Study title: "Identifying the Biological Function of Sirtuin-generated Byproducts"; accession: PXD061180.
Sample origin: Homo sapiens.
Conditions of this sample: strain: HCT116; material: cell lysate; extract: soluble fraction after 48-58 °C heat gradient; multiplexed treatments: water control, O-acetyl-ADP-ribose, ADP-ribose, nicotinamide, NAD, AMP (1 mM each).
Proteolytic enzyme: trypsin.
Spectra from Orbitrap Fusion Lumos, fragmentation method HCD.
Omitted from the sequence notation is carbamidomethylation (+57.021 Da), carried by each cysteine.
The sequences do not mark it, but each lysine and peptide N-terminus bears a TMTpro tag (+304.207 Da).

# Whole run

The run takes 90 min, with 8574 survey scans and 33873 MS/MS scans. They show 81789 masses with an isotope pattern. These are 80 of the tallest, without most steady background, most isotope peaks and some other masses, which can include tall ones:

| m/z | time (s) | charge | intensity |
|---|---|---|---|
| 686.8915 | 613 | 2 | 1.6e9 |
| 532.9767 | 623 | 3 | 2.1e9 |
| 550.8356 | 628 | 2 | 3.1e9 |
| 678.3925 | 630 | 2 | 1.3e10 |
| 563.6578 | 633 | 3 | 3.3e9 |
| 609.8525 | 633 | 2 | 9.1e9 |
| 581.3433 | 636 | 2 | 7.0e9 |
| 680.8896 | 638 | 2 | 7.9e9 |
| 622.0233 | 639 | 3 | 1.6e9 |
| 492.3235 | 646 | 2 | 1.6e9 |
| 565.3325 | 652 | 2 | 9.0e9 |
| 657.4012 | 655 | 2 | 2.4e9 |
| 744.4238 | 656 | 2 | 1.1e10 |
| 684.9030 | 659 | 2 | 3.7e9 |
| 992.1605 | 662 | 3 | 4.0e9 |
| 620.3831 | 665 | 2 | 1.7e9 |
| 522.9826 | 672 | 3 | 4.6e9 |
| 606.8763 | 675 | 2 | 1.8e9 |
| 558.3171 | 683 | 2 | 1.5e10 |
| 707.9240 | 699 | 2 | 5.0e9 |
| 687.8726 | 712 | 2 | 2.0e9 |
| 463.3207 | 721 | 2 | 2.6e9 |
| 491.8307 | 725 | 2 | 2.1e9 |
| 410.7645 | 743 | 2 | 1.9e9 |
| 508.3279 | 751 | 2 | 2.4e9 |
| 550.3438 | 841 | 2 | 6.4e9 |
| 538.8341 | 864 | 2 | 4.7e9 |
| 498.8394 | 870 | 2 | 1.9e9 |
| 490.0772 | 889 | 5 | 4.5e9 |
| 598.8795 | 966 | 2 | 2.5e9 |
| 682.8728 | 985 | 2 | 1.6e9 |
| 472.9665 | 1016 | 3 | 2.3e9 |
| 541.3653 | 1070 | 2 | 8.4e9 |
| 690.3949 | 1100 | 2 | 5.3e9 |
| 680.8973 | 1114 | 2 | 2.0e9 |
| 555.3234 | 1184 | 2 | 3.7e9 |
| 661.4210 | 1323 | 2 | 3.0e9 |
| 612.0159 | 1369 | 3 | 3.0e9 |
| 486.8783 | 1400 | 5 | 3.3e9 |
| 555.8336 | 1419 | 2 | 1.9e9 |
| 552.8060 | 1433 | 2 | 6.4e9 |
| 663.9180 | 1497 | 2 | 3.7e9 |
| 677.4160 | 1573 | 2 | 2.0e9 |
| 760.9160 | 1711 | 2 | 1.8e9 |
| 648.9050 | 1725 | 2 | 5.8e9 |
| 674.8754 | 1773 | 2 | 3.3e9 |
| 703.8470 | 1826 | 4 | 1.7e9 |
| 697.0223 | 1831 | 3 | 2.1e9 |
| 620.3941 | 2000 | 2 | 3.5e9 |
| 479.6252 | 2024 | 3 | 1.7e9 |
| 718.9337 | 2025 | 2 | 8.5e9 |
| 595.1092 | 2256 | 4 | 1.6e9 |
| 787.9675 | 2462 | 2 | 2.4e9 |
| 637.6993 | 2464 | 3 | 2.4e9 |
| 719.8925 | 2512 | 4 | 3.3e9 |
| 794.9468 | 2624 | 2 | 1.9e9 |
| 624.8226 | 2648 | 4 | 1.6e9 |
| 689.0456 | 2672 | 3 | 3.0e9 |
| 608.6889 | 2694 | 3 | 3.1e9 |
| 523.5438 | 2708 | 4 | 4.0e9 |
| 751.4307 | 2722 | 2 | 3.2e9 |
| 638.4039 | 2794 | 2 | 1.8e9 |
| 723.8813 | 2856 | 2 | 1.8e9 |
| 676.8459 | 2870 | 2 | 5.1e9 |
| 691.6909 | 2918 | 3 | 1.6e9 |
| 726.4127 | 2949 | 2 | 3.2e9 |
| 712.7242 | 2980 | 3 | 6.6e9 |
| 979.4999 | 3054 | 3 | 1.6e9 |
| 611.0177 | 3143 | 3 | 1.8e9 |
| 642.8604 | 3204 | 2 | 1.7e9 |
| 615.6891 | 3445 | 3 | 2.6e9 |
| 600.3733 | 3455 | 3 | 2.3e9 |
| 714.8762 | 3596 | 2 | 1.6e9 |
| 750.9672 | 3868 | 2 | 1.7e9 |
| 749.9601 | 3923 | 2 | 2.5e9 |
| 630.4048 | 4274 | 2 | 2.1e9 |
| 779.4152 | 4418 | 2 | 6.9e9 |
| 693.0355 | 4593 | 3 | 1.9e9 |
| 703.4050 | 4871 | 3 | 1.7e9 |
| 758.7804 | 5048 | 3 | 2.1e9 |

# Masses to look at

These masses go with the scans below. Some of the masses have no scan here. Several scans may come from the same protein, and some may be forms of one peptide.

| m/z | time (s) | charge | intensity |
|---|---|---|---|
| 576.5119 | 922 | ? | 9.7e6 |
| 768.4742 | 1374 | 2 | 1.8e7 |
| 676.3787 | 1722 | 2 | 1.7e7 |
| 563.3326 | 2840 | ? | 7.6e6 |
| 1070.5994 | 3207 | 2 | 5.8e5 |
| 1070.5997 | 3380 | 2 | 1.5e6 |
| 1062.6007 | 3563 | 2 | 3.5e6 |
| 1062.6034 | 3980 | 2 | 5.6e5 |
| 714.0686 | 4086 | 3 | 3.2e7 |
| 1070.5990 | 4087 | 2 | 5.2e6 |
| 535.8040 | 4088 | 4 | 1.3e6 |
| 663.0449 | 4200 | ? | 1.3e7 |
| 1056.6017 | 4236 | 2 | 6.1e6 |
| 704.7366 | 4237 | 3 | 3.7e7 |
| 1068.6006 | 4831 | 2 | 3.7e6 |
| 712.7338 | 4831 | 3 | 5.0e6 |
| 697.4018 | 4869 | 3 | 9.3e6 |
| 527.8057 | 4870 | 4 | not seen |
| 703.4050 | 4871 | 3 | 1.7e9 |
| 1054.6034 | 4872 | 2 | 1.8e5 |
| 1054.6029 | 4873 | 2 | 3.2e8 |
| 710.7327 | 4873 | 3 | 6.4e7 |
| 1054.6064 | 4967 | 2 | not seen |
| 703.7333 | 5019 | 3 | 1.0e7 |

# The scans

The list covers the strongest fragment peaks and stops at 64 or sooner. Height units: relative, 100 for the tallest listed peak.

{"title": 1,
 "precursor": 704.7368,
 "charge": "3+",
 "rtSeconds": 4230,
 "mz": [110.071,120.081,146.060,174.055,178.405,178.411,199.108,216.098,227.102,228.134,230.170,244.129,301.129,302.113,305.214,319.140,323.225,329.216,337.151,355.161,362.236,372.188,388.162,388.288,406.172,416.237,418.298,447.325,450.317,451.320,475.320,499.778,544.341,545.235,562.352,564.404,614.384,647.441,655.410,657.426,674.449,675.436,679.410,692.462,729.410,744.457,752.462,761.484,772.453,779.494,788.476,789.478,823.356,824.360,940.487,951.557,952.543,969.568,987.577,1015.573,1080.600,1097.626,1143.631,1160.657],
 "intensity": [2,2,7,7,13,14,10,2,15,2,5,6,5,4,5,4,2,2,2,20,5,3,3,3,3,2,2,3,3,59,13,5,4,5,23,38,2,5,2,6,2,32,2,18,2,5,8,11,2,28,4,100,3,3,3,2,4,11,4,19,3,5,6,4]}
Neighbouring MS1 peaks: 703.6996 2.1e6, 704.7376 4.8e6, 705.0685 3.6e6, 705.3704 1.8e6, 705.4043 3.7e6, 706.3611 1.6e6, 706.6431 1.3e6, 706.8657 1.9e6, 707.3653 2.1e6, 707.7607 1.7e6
Rank 1: GISLNPEQW(kyn)SQLK
Confidence: 90%
Ion assignments: internal PE-CO at 199.108 | internal SQ at 216.098 | internal PE at 227.102 | internal LN at 228.134 | tag ion at 305.214 | internal QW(kyn) at 319.140 | internal PEQ-H2O at 337.151 | internal PEQ at 355.161 | b(1) at 362.236 | internal QW(kyn)S-H2O at 388.162 | internal QW(kyn)S at 406.172 | a(2) at 447.325 | y(1) at 451.320 | b(2) at 475.320 | b(3)-H2O at 544.341 | internal PEQW(kyn) at 545.235 | b(3) at 562.352 | y(2) at 564.404 | a(4) at 647.441 | b(4)-H2O at 657.426 | y(3)-H2O at 674.449 | b(4) at 675.436 | y(3) at 692.462 | y(4)-H2O at 761.484 | b(5)-NH3 at 772.453 | y(4) at 779.494 | b(5) at 789.478 | y(5)-H2O at 951.557 | y(5)-NH3 at 952.543 | y(5) at 969.568 | a(7) at 987.577 | b(7) at 1015.573 | y(6)-NH3 at 1080.600 | y(6) at 1097.626 | b(8) at 1143.631

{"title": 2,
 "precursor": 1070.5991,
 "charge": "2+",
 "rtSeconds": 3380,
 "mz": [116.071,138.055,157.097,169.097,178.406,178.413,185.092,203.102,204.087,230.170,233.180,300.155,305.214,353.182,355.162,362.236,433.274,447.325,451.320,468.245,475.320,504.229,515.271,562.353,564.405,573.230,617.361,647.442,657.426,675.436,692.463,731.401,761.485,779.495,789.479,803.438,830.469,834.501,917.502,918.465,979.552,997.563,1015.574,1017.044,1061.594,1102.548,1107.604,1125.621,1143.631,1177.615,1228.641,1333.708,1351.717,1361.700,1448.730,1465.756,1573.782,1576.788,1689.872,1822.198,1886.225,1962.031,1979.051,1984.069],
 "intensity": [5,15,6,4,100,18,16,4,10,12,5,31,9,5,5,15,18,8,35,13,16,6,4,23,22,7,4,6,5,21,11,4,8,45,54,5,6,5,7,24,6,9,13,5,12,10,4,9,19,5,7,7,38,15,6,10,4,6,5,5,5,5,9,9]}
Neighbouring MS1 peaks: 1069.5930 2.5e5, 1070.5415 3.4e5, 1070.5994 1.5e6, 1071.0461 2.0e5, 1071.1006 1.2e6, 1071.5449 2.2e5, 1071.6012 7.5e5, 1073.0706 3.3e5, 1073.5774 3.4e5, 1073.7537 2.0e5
Against scan 1, this peptide measures about 28.00 Da heavier. Shared peaks include that scan's b(4), b(5), b(7), b(8), y(1), y(2), y(3) and y(4). Moved by the same mass: scan 1's y(5) to 997.563, y(6) to 1125.621.
Rank 1: GISLNPEQW(diox)SQLK
Confidence: 90%
Ion assignments: tag ion at 305.214 | internal PEQ at 355.162 | b(1) at 362.236 | a(2) at 447.325 | y(1) at 451.320 | b(2) at 475.320 | b(3) at 562.353 | y(2) at 564.405 | internal PEQW(diox) at 573.230 | a(4) at 647.442 | b(4)-H2O at 657.426 | b(4) at 675.436 | y(3) at 692.463 | y(4)-H2O at 761.485 | y(4) at 779.495 | b(5) at 789.479 | y(5)-H2O at 979.552 | y(5) at 997.563 | b(7) at 1015.574 | prec-H2O 2+ at 1061.594 | y(6)-H2O at 1107.604 | y(6) at 1125.621 | b(8) at 1143.631 | y(8)-H2O at 1333.708 | y(8) at 1351.717 | b(9) at 1361.700 | b(10) at 1448.730 | y(9) at 1465.756 | b(11) at 1576.788 | b(12) at 1689.872

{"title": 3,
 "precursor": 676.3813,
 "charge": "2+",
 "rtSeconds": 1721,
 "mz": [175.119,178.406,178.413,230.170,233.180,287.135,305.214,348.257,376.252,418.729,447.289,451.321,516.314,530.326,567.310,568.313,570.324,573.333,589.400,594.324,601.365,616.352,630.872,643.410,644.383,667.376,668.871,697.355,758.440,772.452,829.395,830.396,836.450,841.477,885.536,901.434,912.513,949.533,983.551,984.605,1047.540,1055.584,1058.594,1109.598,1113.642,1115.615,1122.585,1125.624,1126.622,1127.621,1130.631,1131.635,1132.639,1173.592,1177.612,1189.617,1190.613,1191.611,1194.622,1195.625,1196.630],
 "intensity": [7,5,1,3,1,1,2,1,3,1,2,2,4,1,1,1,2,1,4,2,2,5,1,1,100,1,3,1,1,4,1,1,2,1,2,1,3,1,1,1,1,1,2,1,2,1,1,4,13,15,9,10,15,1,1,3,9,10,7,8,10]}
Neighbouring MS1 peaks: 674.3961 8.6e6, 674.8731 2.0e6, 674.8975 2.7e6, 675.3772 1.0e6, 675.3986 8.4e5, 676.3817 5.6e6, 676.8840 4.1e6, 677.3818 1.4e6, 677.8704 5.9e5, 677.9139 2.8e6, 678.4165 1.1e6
Rank 1: AAM(ox)IELVER
Confidence: 90%
Ion assignments: y(1) at 175.119 | y(2)-NH3 at 287.135 | tag ion at 305.214 | a(1) at 348.257 | b(1) at 376.252 | b(2) at 447.289 | y(4) at 516.314 | b(3)-CH4SO at 530.326 | b(3) at 594.324 | b(4)-CH4SO at 643.410 | prec-CH4SO 2+ at 644.383 | prec-H2O 2+ at 667.376 | y(6) at 758.440 | b(5)-CH4SO at 772.452 | b(5) at 836.450 | y(7)-CH4SO at 841.477 | b(6)-CH4SO at 885.536 | y(8)-CH4SO at 912.513 | b(6) at 949.533 | b(7)-CH4SO at 984.605 | b(8)-CH4SO at 1113.642

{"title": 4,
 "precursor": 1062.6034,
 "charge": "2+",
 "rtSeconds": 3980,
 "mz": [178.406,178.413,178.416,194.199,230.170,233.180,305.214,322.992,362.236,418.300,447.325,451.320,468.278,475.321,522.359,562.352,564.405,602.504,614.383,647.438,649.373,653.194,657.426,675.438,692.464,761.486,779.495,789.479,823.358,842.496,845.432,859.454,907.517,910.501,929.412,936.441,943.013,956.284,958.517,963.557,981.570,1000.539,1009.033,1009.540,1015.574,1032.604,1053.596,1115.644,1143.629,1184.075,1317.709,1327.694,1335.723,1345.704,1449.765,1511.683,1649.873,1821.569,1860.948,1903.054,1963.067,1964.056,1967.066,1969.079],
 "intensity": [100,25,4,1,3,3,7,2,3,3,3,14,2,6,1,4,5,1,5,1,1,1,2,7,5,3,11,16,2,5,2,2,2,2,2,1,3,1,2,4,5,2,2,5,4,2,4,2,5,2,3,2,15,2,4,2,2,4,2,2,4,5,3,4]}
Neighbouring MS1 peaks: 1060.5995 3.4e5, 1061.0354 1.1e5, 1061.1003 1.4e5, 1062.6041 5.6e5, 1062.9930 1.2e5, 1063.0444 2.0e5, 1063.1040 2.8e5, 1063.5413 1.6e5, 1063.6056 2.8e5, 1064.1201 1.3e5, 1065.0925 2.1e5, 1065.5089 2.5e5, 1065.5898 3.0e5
Against scan 1, the neutral mass is about 12.00 Da heavier. Shared peaks include that scan's b(4), b(5), b(7), b(8), y(1), y(2), y(3) and y(4). Shifted by that mass: scan 1's y(5) to 981.570.
Rank 1: GISLNPEQW(ox)SQLK
Confidence: 90%
Ion assignments: tag ion at 305.214 | b(1) at 362.236 | a(2) at 447.325 | y(1) at 451.320 | b(2) at 475.321 | b(3) at 562.352 | y(2) at 564.405 | a(4) at 647.438 | b(4)-H2O at 657.426 | b(4) at 675.438 | y(3) at 692.464 | y(4)-H2O at 761.486 | y(4) at 779.495 | b(5) at 789.479 | y(5)-H2O at 963.557 | y(5) at 981.570 | b(7) at 1015.574 | prec-H2O 2+ at 1053.596 | a(8) at 1115.644 | b(8) at 1143.629 | y(8)-H2O at 1317.709 | b(9)-H2O at 1327.694 | y(8) at 1335.723 | b(9) at 1345.704 | y(9) at 1449.765 | y(11) at 1649.873

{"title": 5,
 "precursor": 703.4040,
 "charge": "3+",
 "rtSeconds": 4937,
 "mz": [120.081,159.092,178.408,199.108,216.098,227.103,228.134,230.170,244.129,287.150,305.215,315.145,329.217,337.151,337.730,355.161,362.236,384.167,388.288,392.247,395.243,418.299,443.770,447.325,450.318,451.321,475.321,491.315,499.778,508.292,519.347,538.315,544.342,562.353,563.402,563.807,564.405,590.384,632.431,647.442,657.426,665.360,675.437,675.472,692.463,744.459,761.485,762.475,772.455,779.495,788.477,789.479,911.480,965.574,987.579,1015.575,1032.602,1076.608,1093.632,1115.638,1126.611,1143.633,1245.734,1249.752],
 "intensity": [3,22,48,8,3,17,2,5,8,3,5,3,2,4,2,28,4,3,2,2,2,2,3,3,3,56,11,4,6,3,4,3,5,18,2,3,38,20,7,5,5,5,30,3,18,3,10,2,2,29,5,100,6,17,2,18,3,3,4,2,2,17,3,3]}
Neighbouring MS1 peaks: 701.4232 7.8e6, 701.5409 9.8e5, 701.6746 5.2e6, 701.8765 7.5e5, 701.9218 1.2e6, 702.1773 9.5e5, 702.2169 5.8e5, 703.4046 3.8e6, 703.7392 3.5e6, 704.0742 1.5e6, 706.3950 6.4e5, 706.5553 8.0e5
Compared with scan 1, this peptide measures about 4.00 Da lighter. Shared peaks include that scan's b(4), b(5), b(7), b(8), y(1), y(2), y(3) and y(4). Shifted by that mass: scan 1's y(5) to 965.574, y(6) to 1093.632.
Rank 1: GISLNPEQWSQLK
Confidence: 99%
Ion assignments: immonium W at 159.092 | internal PE-CO at 199.108 | internal SQ at 216.098 | internal PE at 227.103 | internal LN at 228.134 | internal QW-CO at 287.150 | tag ion at 305.215 | internal QW at 315.145 | internal PEQ-H2O at 337.151 | internal PEQ at 355.161 | b(1) at 362.236 | a(2) at 447.325 | y(1) at 451.321 | b(2) at 475.321 | y(6)-H2O 2+ at 538.315 | b(3)-H2O at 544.342 | b(3) at 562.353 | y(2) at 564.405 | a(4) at 647.442 | b(4)-H2O at 657.426 | b(4) at 675.437 | y(3) at 692.463 | y(4)-H2O at 761.485 | y(4)-NH3 at 762.475 | b(5)-NH3 at 772.455 | y(4) at 779.495 | b(5) at 789.479 | y(5) at 965.574 | a(7) at 987.579 | b(7) at 1015.575 | y(6)-NH3 at 1076.608 | y(6) at 1093.632 | a(8) at 1115.638 | b(8)-NH3 at 1126.611 | b(8) at 1143.633

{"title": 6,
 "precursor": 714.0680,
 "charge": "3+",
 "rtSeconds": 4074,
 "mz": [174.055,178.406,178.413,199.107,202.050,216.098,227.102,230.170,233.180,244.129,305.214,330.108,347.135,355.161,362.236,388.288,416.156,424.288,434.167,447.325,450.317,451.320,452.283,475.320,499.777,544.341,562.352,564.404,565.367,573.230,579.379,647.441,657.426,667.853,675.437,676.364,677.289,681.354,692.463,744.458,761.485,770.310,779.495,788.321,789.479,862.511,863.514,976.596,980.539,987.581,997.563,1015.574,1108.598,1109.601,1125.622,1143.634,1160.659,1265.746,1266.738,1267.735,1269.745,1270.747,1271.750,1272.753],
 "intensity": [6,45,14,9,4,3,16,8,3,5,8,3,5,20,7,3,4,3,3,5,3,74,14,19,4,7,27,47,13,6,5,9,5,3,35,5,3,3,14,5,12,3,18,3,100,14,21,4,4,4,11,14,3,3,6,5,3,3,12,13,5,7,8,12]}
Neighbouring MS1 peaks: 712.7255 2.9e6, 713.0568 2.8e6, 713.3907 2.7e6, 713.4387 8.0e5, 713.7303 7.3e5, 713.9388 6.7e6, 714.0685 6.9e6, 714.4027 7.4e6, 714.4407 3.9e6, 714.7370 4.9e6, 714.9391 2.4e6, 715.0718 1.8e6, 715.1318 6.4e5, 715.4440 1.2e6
Same neutral mass as scan 2, in a different charge state, but 12 min later. The peaks in common include scan 2's b(7), b(8), y(1), y(2), y(3), y(4), y(5) and y(6).
Rank 1: GISLNPEQW(diox)SQLK
Confidence: 90%
Ion assignments: internal PE-CO at 199.107 | internal SQ at 216.098 | internal PE at 227.102 | tag ion at 305.214 | internal QW(diox) at 347.135 | internal PEQ at 355.161 | b(1) at 362.236 | internal QW(diox)S-H2O at 416.156 | internal QW(diox)S at 434.167 | a(2) at 447.325 | y(1) at 451.320 | b(2) at 475.320 | b(3)-H2O at 544.341 | b(3) at 562.352 | y(2) at 564.404 | internal PEQW(diox) at 573.230 | a(4) at 647.441 | b(4)-H2O at 657.426 | y(8)-NH3 2+ at 667.853 | b(4) at 675.437 | y(8) 2+ at 676.364 | y(3) at 692.463 | y(4)-H2O at 761.485 | y(4) at 779.495 | internal PEQW(diox)SQ at 788.321 | b(5) at 789.479 | y(5)-NH3 at 980.539 | a(7) at 987.581 | y(5) at 997.563 | b(7) at 1015.574 | y(6)-NH3 at 1108.598 | y(6)-NH3 isotope at 1109.601 | y(6) at 1125.622 | b(8) at 1143.634

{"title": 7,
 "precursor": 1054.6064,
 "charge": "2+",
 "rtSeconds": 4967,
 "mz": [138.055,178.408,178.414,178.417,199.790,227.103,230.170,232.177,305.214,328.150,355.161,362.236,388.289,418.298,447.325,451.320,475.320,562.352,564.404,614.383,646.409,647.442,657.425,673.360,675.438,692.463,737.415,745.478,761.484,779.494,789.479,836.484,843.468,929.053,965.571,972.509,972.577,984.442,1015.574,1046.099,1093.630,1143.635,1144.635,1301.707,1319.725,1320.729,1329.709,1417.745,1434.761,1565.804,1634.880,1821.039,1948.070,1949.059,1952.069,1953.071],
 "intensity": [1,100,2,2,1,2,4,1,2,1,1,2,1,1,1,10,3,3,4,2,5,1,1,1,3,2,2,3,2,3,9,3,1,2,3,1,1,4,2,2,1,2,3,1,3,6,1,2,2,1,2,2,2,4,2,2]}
Same neutral mass as scan 5, in a different charge state. The peaks in common include scan 5's b(7), b(8), y(1), y(2), y(3), y(4), y(5) and y(6).
Rank 1: GISLNPEQWSQLK
Confidence: 99%
Ion assignments: tag ion at 305.214 | internal PEQ at 355.161 | b(1) at 362.236 | a(2) at 447.325 | y(1) at 451.320 | b(2) at 475.320 | b(3) at 562.352 | y(2) at 564.404 | a(4) at 647.442 | b(4)-H2O at 657.425 | b(4) at 675.438 | y(3) at 692.463 | y(4)-H2O at 761.484 | y(4) at 779.494 | b(5) at 789.479 | y(5) at 965.571 | b(7) at 1015.574 | prec-NH3 2+ at 1046.099 | y(6) at 1093.630 | b(8) at 1143.635 | b(8) isotope at 1144.635 | y(8)-H2O at 1301.707 | y(8) at 1319.725 | b(9) at 1329.709

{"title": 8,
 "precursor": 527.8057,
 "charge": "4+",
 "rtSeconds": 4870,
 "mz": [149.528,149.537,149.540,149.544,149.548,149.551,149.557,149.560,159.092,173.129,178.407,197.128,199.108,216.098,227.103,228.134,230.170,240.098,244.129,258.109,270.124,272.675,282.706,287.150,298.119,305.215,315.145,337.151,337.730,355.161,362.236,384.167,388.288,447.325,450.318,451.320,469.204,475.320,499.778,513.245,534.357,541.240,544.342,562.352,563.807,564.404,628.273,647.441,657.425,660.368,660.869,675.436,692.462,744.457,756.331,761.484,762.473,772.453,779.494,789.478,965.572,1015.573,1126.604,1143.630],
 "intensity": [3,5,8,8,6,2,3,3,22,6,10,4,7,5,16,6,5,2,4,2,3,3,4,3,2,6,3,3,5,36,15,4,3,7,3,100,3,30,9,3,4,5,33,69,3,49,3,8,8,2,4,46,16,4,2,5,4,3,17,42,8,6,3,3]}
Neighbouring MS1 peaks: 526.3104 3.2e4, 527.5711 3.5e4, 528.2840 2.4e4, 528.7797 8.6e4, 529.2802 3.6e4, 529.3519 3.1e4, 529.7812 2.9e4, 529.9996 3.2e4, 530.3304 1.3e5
The same neutral mass as scan 5, in a different charge state. Shared peaks include scan 5's b(5), b(7), b(8), y(1), y(2), y(3), y(4) and y(5).
Rank 1: GISLNPEQWSQLK
Confidence: 99%
Ion assignments: immonium W at 159.092 | internal PE-CO at 199.108 | internal SQ at 216.098 | internal PE at 227.103 | internal LN at 228.134 | internal EQ-H2O at 240.098 | internal EQ at 258.109 | y(2) 2+ at 282.706 | internal QW-CO at 287.150 | tag ion at 305.215 | internal QW at 315.145 | internal PEQ-H2O at 337.151 | internal PEQ at 355.161 | b(1) at 362.236 | a(2) at 447.325 | y(1) at 451.320 | internal NPEQ at 469.204 | b(2) at 475.320 | a(3) at 534.357 | internal PEQW at 541.240 | b(3)-H2O at 544.342 | b(3) at 562.352 | y(2) at 564.404 | internal PEQWS at 628.273 | a(4) at 647.441 | b(4)-H2O at 657.425 | y(8) 2+ at 660.368 | y(8) 2+ isotope at 660.869 | b(4) at 675.436 | y(3) at 692.462 | internal PEQWSQ at 756.331 | y(4)-H2O at 761.484 | y(4)-NH3 at 762.473 | b(5)-NH3 at 772.453 | y(4) at 779.494 | b(5) at 789.478 | y(5) at 965.572 | b(7) at 1015.573 | b(8)-NH3 at 1126.604 | b(8) at 1143.630

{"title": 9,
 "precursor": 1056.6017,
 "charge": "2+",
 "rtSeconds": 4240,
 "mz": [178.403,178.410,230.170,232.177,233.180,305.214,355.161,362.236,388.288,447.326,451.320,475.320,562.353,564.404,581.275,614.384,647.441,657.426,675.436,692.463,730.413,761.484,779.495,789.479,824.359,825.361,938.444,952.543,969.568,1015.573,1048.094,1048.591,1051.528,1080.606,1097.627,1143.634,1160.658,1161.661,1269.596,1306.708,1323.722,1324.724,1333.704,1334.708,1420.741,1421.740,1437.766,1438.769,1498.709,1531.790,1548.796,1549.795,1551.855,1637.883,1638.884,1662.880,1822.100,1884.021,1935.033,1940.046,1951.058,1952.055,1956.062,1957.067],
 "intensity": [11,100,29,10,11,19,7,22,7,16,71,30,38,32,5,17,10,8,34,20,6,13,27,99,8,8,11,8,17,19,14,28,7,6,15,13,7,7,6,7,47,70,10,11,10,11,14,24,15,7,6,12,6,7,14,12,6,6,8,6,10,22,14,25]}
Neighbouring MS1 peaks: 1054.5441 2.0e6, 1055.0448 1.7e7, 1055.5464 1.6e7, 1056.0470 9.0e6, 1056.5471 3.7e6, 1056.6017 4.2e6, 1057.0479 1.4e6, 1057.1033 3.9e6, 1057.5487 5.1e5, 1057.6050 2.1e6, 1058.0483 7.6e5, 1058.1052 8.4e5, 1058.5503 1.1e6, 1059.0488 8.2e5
The same neutral mass as scan 1, at another charge and at about the same time. Shared peaks include that scan's b(7), b(8), y(1), y(2), y(3), y(4), y(5) and y(6).
Rank 1: GISLNPEQW(kyn)SQLK
Confidence: 90%
Ion assignments: tag ion at 305.214 | internal PEQ at 355.161 | b(1) at 362.236 | a(2) at 447.326 | y(1) at 451.320 | b(2) at 475.320 | b(3) at 562.353 | y(2) at 564.404 | a(4) at 647.441 | b(4)-H2O at 657.426 | b(4) at 675.436 | y(3) at 692.463 | y(4)-H2O at 761.484 | y(4) at 779.495 | b(5) at 789.479 | y(5)-NH3 at 952.543 | y(5) at 969.568 | b(7) at 1015.573 | prec-NH3 2+ at 1048.094 | prec-NH3 2+ isotope at 1048.591 | y(6)-NH3 at 1080.606 | y(6) at 1097.627 | b(8) at 1143.634 | y(8)-NH3 at 1306.708 | y(8) at 1323.722 | y(8) isotope at 1324.724 | b(9) at 1333.704 | b(9) isotope at 1334.708 | b(10) at 1420.741 | b(10) isotope at 1421.740 | y(9) at 1437.766 | y(9) isotope at 1438.769 | b(11) at 1548.796 | y(11) at 1637.883

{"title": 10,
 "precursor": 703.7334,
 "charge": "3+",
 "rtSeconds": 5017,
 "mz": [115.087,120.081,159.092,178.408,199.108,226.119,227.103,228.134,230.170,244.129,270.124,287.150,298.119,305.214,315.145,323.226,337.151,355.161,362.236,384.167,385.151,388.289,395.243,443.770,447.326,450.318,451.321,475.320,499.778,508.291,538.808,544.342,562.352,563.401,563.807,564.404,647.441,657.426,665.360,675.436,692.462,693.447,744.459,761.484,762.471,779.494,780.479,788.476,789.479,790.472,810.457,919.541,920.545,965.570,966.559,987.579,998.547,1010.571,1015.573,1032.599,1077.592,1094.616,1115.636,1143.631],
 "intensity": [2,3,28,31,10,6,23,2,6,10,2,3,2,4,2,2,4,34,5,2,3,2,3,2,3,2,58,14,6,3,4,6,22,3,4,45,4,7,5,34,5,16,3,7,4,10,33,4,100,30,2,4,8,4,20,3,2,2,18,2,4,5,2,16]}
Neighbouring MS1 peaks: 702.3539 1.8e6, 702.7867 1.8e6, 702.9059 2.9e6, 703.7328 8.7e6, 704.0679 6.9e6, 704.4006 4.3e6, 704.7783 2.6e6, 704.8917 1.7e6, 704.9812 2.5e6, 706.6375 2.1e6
Compared with scan 7, this peptide measures about 0.98 Da heavier. Recurring here: scan 7's b(2), b(3), b(4), b(5), b(7), b(8), y(1) and y(2). Moved by the same mass: scan 7's y(3) to 693.447, y(4) to 780.479, y(5) to 966.559, y(6) to 1094.616.
Rank 1: GISLNPEQWSQ(deam)LK
Confidence: 98%
Ion assignments: immonium W at 159.092 | internal PE-CO at 199.108 | internal PE at 227.103 | internal LN at 228.134 | internal QW-CO at 287.150 | tag ion at 305.214 | internal QW at 315.145 | internal PEQ-H2O at 337.151 | internal PEQ at 355.161 | b(1) at 362.236 | a(2) at 447.326 | y(1) at 451.321 | b(2) at 475.320 | y(6)-H2O 2+ at 538.808 | b(3)-H2O at 544.342 | b(3) at 562.352 | y(2) at 564.404 | a(4) at 647.441 | b(4)-H2O at 657.426 | b(4) at 675.436 | y(3) at 693.447 | a(5) at 761.484 | y(4)-H2O at 762.471 | y(4) at 780.479 | b(5) at 789.479 | y(5) at 966.559 | a(7) at 987.579 | b(7)-NH3 at 998.547 | b(7) at 1015.573 | y(6)-NH3 at 1077.592 | y(6) at 1094.616 | a(8) at 1115.636 | b(8) at 1143.631

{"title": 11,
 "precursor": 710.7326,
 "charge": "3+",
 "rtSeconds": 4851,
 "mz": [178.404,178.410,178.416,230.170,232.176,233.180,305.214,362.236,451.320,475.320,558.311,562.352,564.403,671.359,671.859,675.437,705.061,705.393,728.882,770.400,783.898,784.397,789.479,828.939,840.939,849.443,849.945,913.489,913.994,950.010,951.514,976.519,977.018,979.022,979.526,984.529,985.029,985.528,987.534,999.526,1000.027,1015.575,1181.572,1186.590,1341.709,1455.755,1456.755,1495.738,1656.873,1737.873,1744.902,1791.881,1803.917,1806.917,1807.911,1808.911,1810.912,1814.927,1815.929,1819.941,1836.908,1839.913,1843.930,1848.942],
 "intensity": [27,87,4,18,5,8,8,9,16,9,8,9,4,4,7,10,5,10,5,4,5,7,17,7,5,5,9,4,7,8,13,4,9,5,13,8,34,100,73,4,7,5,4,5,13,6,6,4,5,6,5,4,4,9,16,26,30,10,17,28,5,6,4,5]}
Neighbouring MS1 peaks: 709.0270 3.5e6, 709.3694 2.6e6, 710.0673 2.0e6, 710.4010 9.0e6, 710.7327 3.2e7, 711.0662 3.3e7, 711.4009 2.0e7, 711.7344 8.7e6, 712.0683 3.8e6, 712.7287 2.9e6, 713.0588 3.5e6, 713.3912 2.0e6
Rank 1: none found

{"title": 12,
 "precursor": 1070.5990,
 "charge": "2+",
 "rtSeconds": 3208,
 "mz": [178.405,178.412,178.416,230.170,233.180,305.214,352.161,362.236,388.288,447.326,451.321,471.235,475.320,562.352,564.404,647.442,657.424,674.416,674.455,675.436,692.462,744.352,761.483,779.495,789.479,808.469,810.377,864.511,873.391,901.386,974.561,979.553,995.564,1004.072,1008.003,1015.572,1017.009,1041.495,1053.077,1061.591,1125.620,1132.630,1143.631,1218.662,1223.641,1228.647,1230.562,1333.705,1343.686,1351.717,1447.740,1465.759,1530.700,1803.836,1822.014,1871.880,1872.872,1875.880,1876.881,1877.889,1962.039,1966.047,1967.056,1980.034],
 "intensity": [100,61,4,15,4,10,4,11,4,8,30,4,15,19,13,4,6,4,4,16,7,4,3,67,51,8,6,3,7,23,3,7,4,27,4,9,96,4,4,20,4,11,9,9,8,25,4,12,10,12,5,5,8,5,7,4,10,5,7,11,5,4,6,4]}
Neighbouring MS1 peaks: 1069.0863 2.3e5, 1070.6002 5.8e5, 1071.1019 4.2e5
The same precursor as scan 2, but 3 min earlier. Recurring here: that scan's b(8), y(1), y(2), y(3), y(4), y(6), y(8) and y(9).
Rank 1: GISLNPEQW(diox)SQLK
Confidence: 90%
Ion assignments: tag ion at 305.214 | b(1) at 362.236 | a(2) at 447.326 | y(1) at 451.321 | b(2) at 475.320 | b(3) at 562.352 | y(2) at 564.404 | a(4) at 647.442 | b(4)-H2O at 657.424 | y(3)-H2O at 674.455 | b(4) at 675.436 | y(3) at 692.462 | y(4)-H2O at 761.483 | y(4) at 779.495 | b(5) at 789.479 | y(5)-H2O at 979.553 | b(7) at 1015.572 | prec-H2O 2+ at 1061.591 | y(6) at 1125.620 | b(8) at 1143.631 | y(8)-H2O at 1333.705 | b(9)-H2O at 1343.686 | y(8) at 1351.717 | y(9)-H2O at 1447.740 | y(9) at 1465.759

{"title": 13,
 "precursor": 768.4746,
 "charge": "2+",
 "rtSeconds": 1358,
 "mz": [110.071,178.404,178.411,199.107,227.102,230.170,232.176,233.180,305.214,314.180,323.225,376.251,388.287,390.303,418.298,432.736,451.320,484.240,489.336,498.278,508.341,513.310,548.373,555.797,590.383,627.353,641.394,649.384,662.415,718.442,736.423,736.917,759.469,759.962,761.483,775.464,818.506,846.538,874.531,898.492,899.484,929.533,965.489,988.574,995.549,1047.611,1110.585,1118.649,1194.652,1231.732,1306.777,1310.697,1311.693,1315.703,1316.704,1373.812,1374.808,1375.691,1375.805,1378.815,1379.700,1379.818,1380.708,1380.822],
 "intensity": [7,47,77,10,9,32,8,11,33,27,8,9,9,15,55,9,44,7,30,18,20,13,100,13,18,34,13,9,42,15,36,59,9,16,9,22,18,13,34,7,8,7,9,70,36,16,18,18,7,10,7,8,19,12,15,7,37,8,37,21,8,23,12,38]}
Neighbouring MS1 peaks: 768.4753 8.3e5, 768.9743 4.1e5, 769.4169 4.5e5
Rank 1: LATQGVNPK
Confidence: 99%
Ion assignments: tag ion at 305.214 | a(1) at 390.303 | b(1) at 418.298 | y(1) at 451.320 | b(2) at 489.336 | y(2) at 548.373 | b(3) at 590.383 | y(3) at 662.415 | b(4) at 718.442 | prec-H2O 2+ at 759.469 | prec-NH3 2+ at 759.962 | y(4) at 761.483 | b(5) at 775.464 | y(5) at 818.506 | a(6) at 846.538 | b(6) at 874.531 | y(6)-NH3 at 929.533 | b(7) at 988.574 | y(7) at 1047.611 | y(8) at 1118.649

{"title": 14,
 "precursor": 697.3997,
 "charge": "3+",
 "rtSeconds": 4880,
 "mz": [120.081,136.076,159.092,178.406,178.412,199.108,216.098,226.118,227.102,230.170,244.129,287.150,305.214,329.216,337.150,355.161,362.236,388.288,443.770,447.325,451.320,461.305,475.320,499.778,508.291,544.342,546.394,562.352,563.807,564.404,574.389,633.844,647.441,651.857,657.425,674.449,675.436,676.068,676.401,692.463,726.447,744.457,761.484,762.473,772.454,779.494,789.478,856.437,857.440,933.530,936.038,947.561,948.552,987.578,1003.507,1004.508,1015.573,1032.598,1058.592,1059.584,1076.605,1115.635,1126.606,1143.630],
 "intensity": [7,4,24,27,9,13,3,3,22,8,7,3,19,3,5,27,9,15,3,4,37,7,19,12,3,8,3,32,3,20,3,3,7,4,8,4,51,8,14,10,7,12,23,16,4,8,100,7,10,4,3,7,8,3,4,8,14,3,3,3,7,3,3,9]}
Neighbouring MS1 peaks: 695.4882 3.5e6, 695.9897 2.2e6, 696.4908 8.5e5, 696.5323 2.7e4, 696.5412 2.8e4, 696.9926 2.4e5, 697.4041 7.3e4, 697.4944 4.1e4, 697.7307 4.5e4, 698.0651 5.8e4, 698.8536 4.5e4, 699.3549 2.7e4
Compared with scan 5, this peptide measures about 18.01 Da lighter. Shared peaks include scan 5's b(3), b(4), b(5), b(7), b(8), y(1), y(2) and y(3). Shifted by that mass: that scan's y(4) to 761.484, y(5) to 947.561.
Rank 1: GISLNPEQWS(-h2o)QLK
Confidence: 90%
Ion assignments: immonium W at 159.092 | internal PE-CO at 199.108 | internal PE at 227.102 | tag ion at 305.214 | internal PEQ-H2O at 337.150 | internal PEQ at 355.161 | b(1) at 362.236 | a(2) at 447.325 | y(1) at 451.320 | b(2) at 475.320 | b(3)-H2O at 544.342 | y(2)-H2O at 546.394 | b(3) at 562.352 | y(2) at 564.404 | a(4) at 647.441 | b(4)-H2O at 657.425 | y(3)-H2O at 674.449 | b(4) at 675.436 | y(3) at 692.463 | y(4)-NH3 at 744.457 | y(4) at 761.484 | b(5)-NH3 at 772.454 | b(5) at 789.478 | y(5) at 947.561 | a(7) at 987.578 | b(7) at 1015.573 | y(6)-NH3 at 1058.592 | a(8) at 1115.635 | b(8)-NH3 at 1126.606 | b(8) at 1143.630

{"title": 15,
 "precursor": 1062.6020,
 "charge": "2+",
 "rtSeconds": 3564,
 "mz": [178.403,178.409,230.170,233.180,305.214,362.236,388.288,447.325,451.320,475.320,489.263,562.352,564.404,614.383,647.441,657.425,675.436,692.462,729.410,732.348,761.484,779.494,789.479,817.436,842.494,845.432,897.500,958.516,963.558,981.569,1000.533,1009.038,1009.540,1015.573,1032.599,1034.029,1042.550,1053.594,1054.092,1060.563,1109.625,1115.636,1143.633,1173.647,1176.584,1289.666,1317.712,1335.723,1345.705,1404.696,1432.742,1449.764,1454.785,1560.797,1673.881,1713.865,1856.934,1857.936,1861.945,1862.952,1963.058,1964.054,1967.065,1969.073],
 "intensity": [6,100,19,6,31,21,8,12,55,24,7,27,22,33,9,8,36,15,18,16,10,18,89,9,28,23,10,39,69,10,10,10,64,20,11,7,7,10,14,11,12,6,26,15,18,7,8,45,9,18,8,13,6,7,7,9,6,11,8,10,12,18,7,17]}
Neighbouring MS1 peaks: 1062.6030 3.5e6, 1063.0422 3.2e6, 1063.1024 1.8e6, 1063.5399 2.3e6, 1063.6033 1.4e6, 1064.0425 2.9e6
Same precursor as scan 4, but 7 min earlier. Shared peaks include scan 4's b(9), y(1), y(2), y(3), y(4), y(5), y(8) and y(9).
Rank 1: GISLNPEQW(ox)SQLK
Confidence: 90%
Ion assignments: tag ion at 305.214 | b(1) at 362.236 | a(2) at 447.325 | y(1) at 451.320 | b(2) at 475.320 | b(3) at 562.352 | y(2) at 564.404 | a(4) at 647.441 | b(4)-H2O at 657.425 | b(4) at 675.436 | y(3) at 692.462 | y(4)-H2O at 761.484 | y(4) at 779.494 | b(5) at 789.479 | y(5)-H2O at 963.558 | y(5) at 981.569 | b(7) at 1015.573 | prec-H2O 2+ at 1053.594 | prec-NH3 2+ at 1054.092 | y(6) at 1109.625 | a(8) at 1115.636 | b(8) at 1143.633 | y(8)-H2O at 1317.712 | y(8) at 1335.723 | b(9) at 1345.705 | b(10) at 1432.742 | y(9) at 1449.764 | b(11) at 1560.797 | b(12) at 1673.881

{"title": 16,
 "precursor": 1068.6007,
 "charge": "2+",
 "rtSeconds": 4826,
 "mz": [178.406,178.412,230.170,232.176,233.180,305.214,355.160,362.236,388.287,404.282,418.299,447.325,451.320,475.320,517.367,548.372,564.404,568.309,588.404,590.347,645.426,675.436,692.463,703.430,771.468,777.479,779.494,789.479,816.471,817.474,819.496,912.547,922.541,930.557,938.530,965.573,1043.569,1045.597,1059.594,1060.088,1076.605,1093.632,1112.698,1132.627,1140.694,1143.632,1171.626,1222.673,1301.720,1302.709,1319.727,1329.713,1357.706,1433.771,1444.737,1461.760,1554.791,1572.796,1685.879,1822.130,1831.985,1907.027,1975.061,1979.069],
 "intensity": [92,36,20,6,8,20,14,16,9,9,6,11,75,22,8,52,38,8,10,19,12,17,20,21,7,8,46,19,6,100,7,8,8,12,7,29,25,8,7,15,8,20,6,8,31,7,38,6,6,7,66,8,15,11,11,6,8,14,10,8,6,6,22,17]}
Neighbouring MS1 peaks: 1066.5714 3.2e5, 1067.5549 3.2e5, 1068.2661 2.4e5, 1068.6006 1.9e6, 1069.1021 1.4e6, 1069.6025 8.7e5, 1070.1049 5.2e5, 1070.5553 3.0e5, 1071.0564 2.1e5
Against scan 7, this peptide measures about 27.99 Da heavier. Recurring here: that scan's b(2), y(1), y(2), y(3), y(4), y(5), y(6) and y(8). Shifted by that mass: that scan's b(3) to 590.347, b(4) to 703.430, b(5) to 817.474, b(7) to 1043.569, b(8) to 1171.626.
Rank 1: GIS(fo)LNPEQWSQLK
Confidence: 90%
Ion assignments: tag ion at 305.214 | internal PEQ at 355.160 | b(1) at 362.236 | a(2) at 447.325 | y(1) at 451.320 | b(2) at 475.320 | y(2) at 564.404 | b(3) at 590.347 | y(3)-NH3 at 675.436 | y(3) at 692.463 | b(4) at 703.430 | y(4) at 779.494 | a(5) at 789.479 | b(5) at 817.474 | y(5) at 965.573 | b(7) at 1043.569 | prec-H2O 2+ at 1059.594 | prec-NH3 2+ at 1060.088 | y(6)-NH3 at 1076.605 | y(6) at 1093.632 | a(8) at 1143.632 | b(8) at 1171.626 | y(7) at 1222.673 | y(8)-H2O at 1301.720 | y(8)-NH3 at 1302.709 | y(8) at 1319.727 | a(9) at 1329.713 | b(9) at 1357.706 | y(9) at 1433.771 | b(10) at 1444.737 | b(11)-H2O at 1554.791 | b(11) at 1572.796 | b(12) at 1685.879

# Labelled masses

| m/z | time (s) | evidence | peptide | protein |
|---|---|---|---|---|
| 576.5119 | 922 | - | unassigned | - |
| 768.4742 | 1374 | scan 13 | LATQGVNPK | C1D |
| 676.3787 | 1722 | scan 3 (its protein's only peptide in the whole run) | AAM(ox)IELVER | TRIM44 (rests on one peptide) |
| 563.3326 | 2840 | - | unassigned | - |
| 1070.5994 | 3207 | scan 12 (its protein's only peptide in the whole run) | GISLNPEQW(diox)SQLK | SUB1 (rests on one peptide) |
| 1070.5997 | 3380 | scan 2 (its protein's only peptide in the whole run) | GISLNPEQW(diox)SQLK | SUB1 (rests on one peptide) |
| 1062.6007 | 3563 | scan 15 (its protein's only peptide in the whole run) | GISLNPEQW(ox)SQLK | SUB1 (rests on one peptide) |
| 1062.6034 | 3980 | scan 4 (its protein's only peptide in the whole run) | GISLNPEQW(ox)SQLK | SUB1 (rests on one peptide) |
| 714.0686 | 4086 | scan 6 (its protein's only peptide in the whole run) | GISLNPEQW(diox)SQLK | SUB1 (rests on one peptide) |
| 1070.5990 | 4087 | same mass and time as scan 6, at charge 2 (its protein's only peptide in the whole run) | GISLNPEQW(diox)SQLK | SUB1 (rests on one peptide) |
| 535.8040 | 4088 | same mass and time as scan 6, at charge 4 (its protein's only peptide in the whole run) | GISLNPEQW(diox)SQLK | SUB1 (rests on one peptide) |
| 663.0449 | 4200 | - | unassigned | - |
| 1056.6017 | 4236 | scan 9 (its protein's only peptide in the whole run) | GISLNPEQW(kyn)SQLK | SUB1 (rests on one peptide) |
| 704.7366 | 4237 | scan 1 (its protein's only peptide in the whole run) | GISLNPEQW(kyn)SQLK | SUB1 (rests on one peptide) |
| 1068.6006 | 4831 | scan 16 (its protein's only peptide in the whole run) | GIS(fo)LNPEQWSQLK | SUB1 (rests on one peptide) |
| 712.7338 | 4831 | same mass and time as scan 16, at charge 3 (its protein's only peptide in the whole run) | GIS(fo)LNPEQWSQLK | SUB1 (rests on one peptide) |
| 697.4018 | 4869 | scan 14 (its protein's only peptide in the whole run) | GISLNPEQWS(-h2o)QLK | SUB1 (rests on one peptide) |
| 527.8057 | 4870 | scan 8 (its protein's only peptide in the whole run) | GISLNPEQWSQLK | SUB1 (rests on one peptide) |
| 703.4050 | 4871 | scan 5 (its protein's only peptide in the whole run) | GISLNPEQWSQLK | SUB1 (rests on one peptide) |
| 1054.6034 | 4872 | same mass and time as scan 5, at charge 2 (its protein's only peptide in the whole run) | GISLNPEQWSQLK | SUB1 (rests on one peptide) |
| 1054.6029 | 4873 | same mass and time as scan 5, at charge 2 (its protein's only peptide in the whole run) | GISLNPEQWSQLK | SUB1 (rests on one peptide) |
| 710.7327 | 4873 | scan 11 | unassigned | - |
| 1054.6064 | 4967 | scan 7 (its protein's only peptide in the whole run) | GISLNPEQWSQLK | SUB1 (rests on one peptide) |
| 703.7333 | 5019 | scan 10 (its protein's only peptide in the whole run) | GISLNPEQWSQ(deam)LK | SUB1 (rests on one peptide) |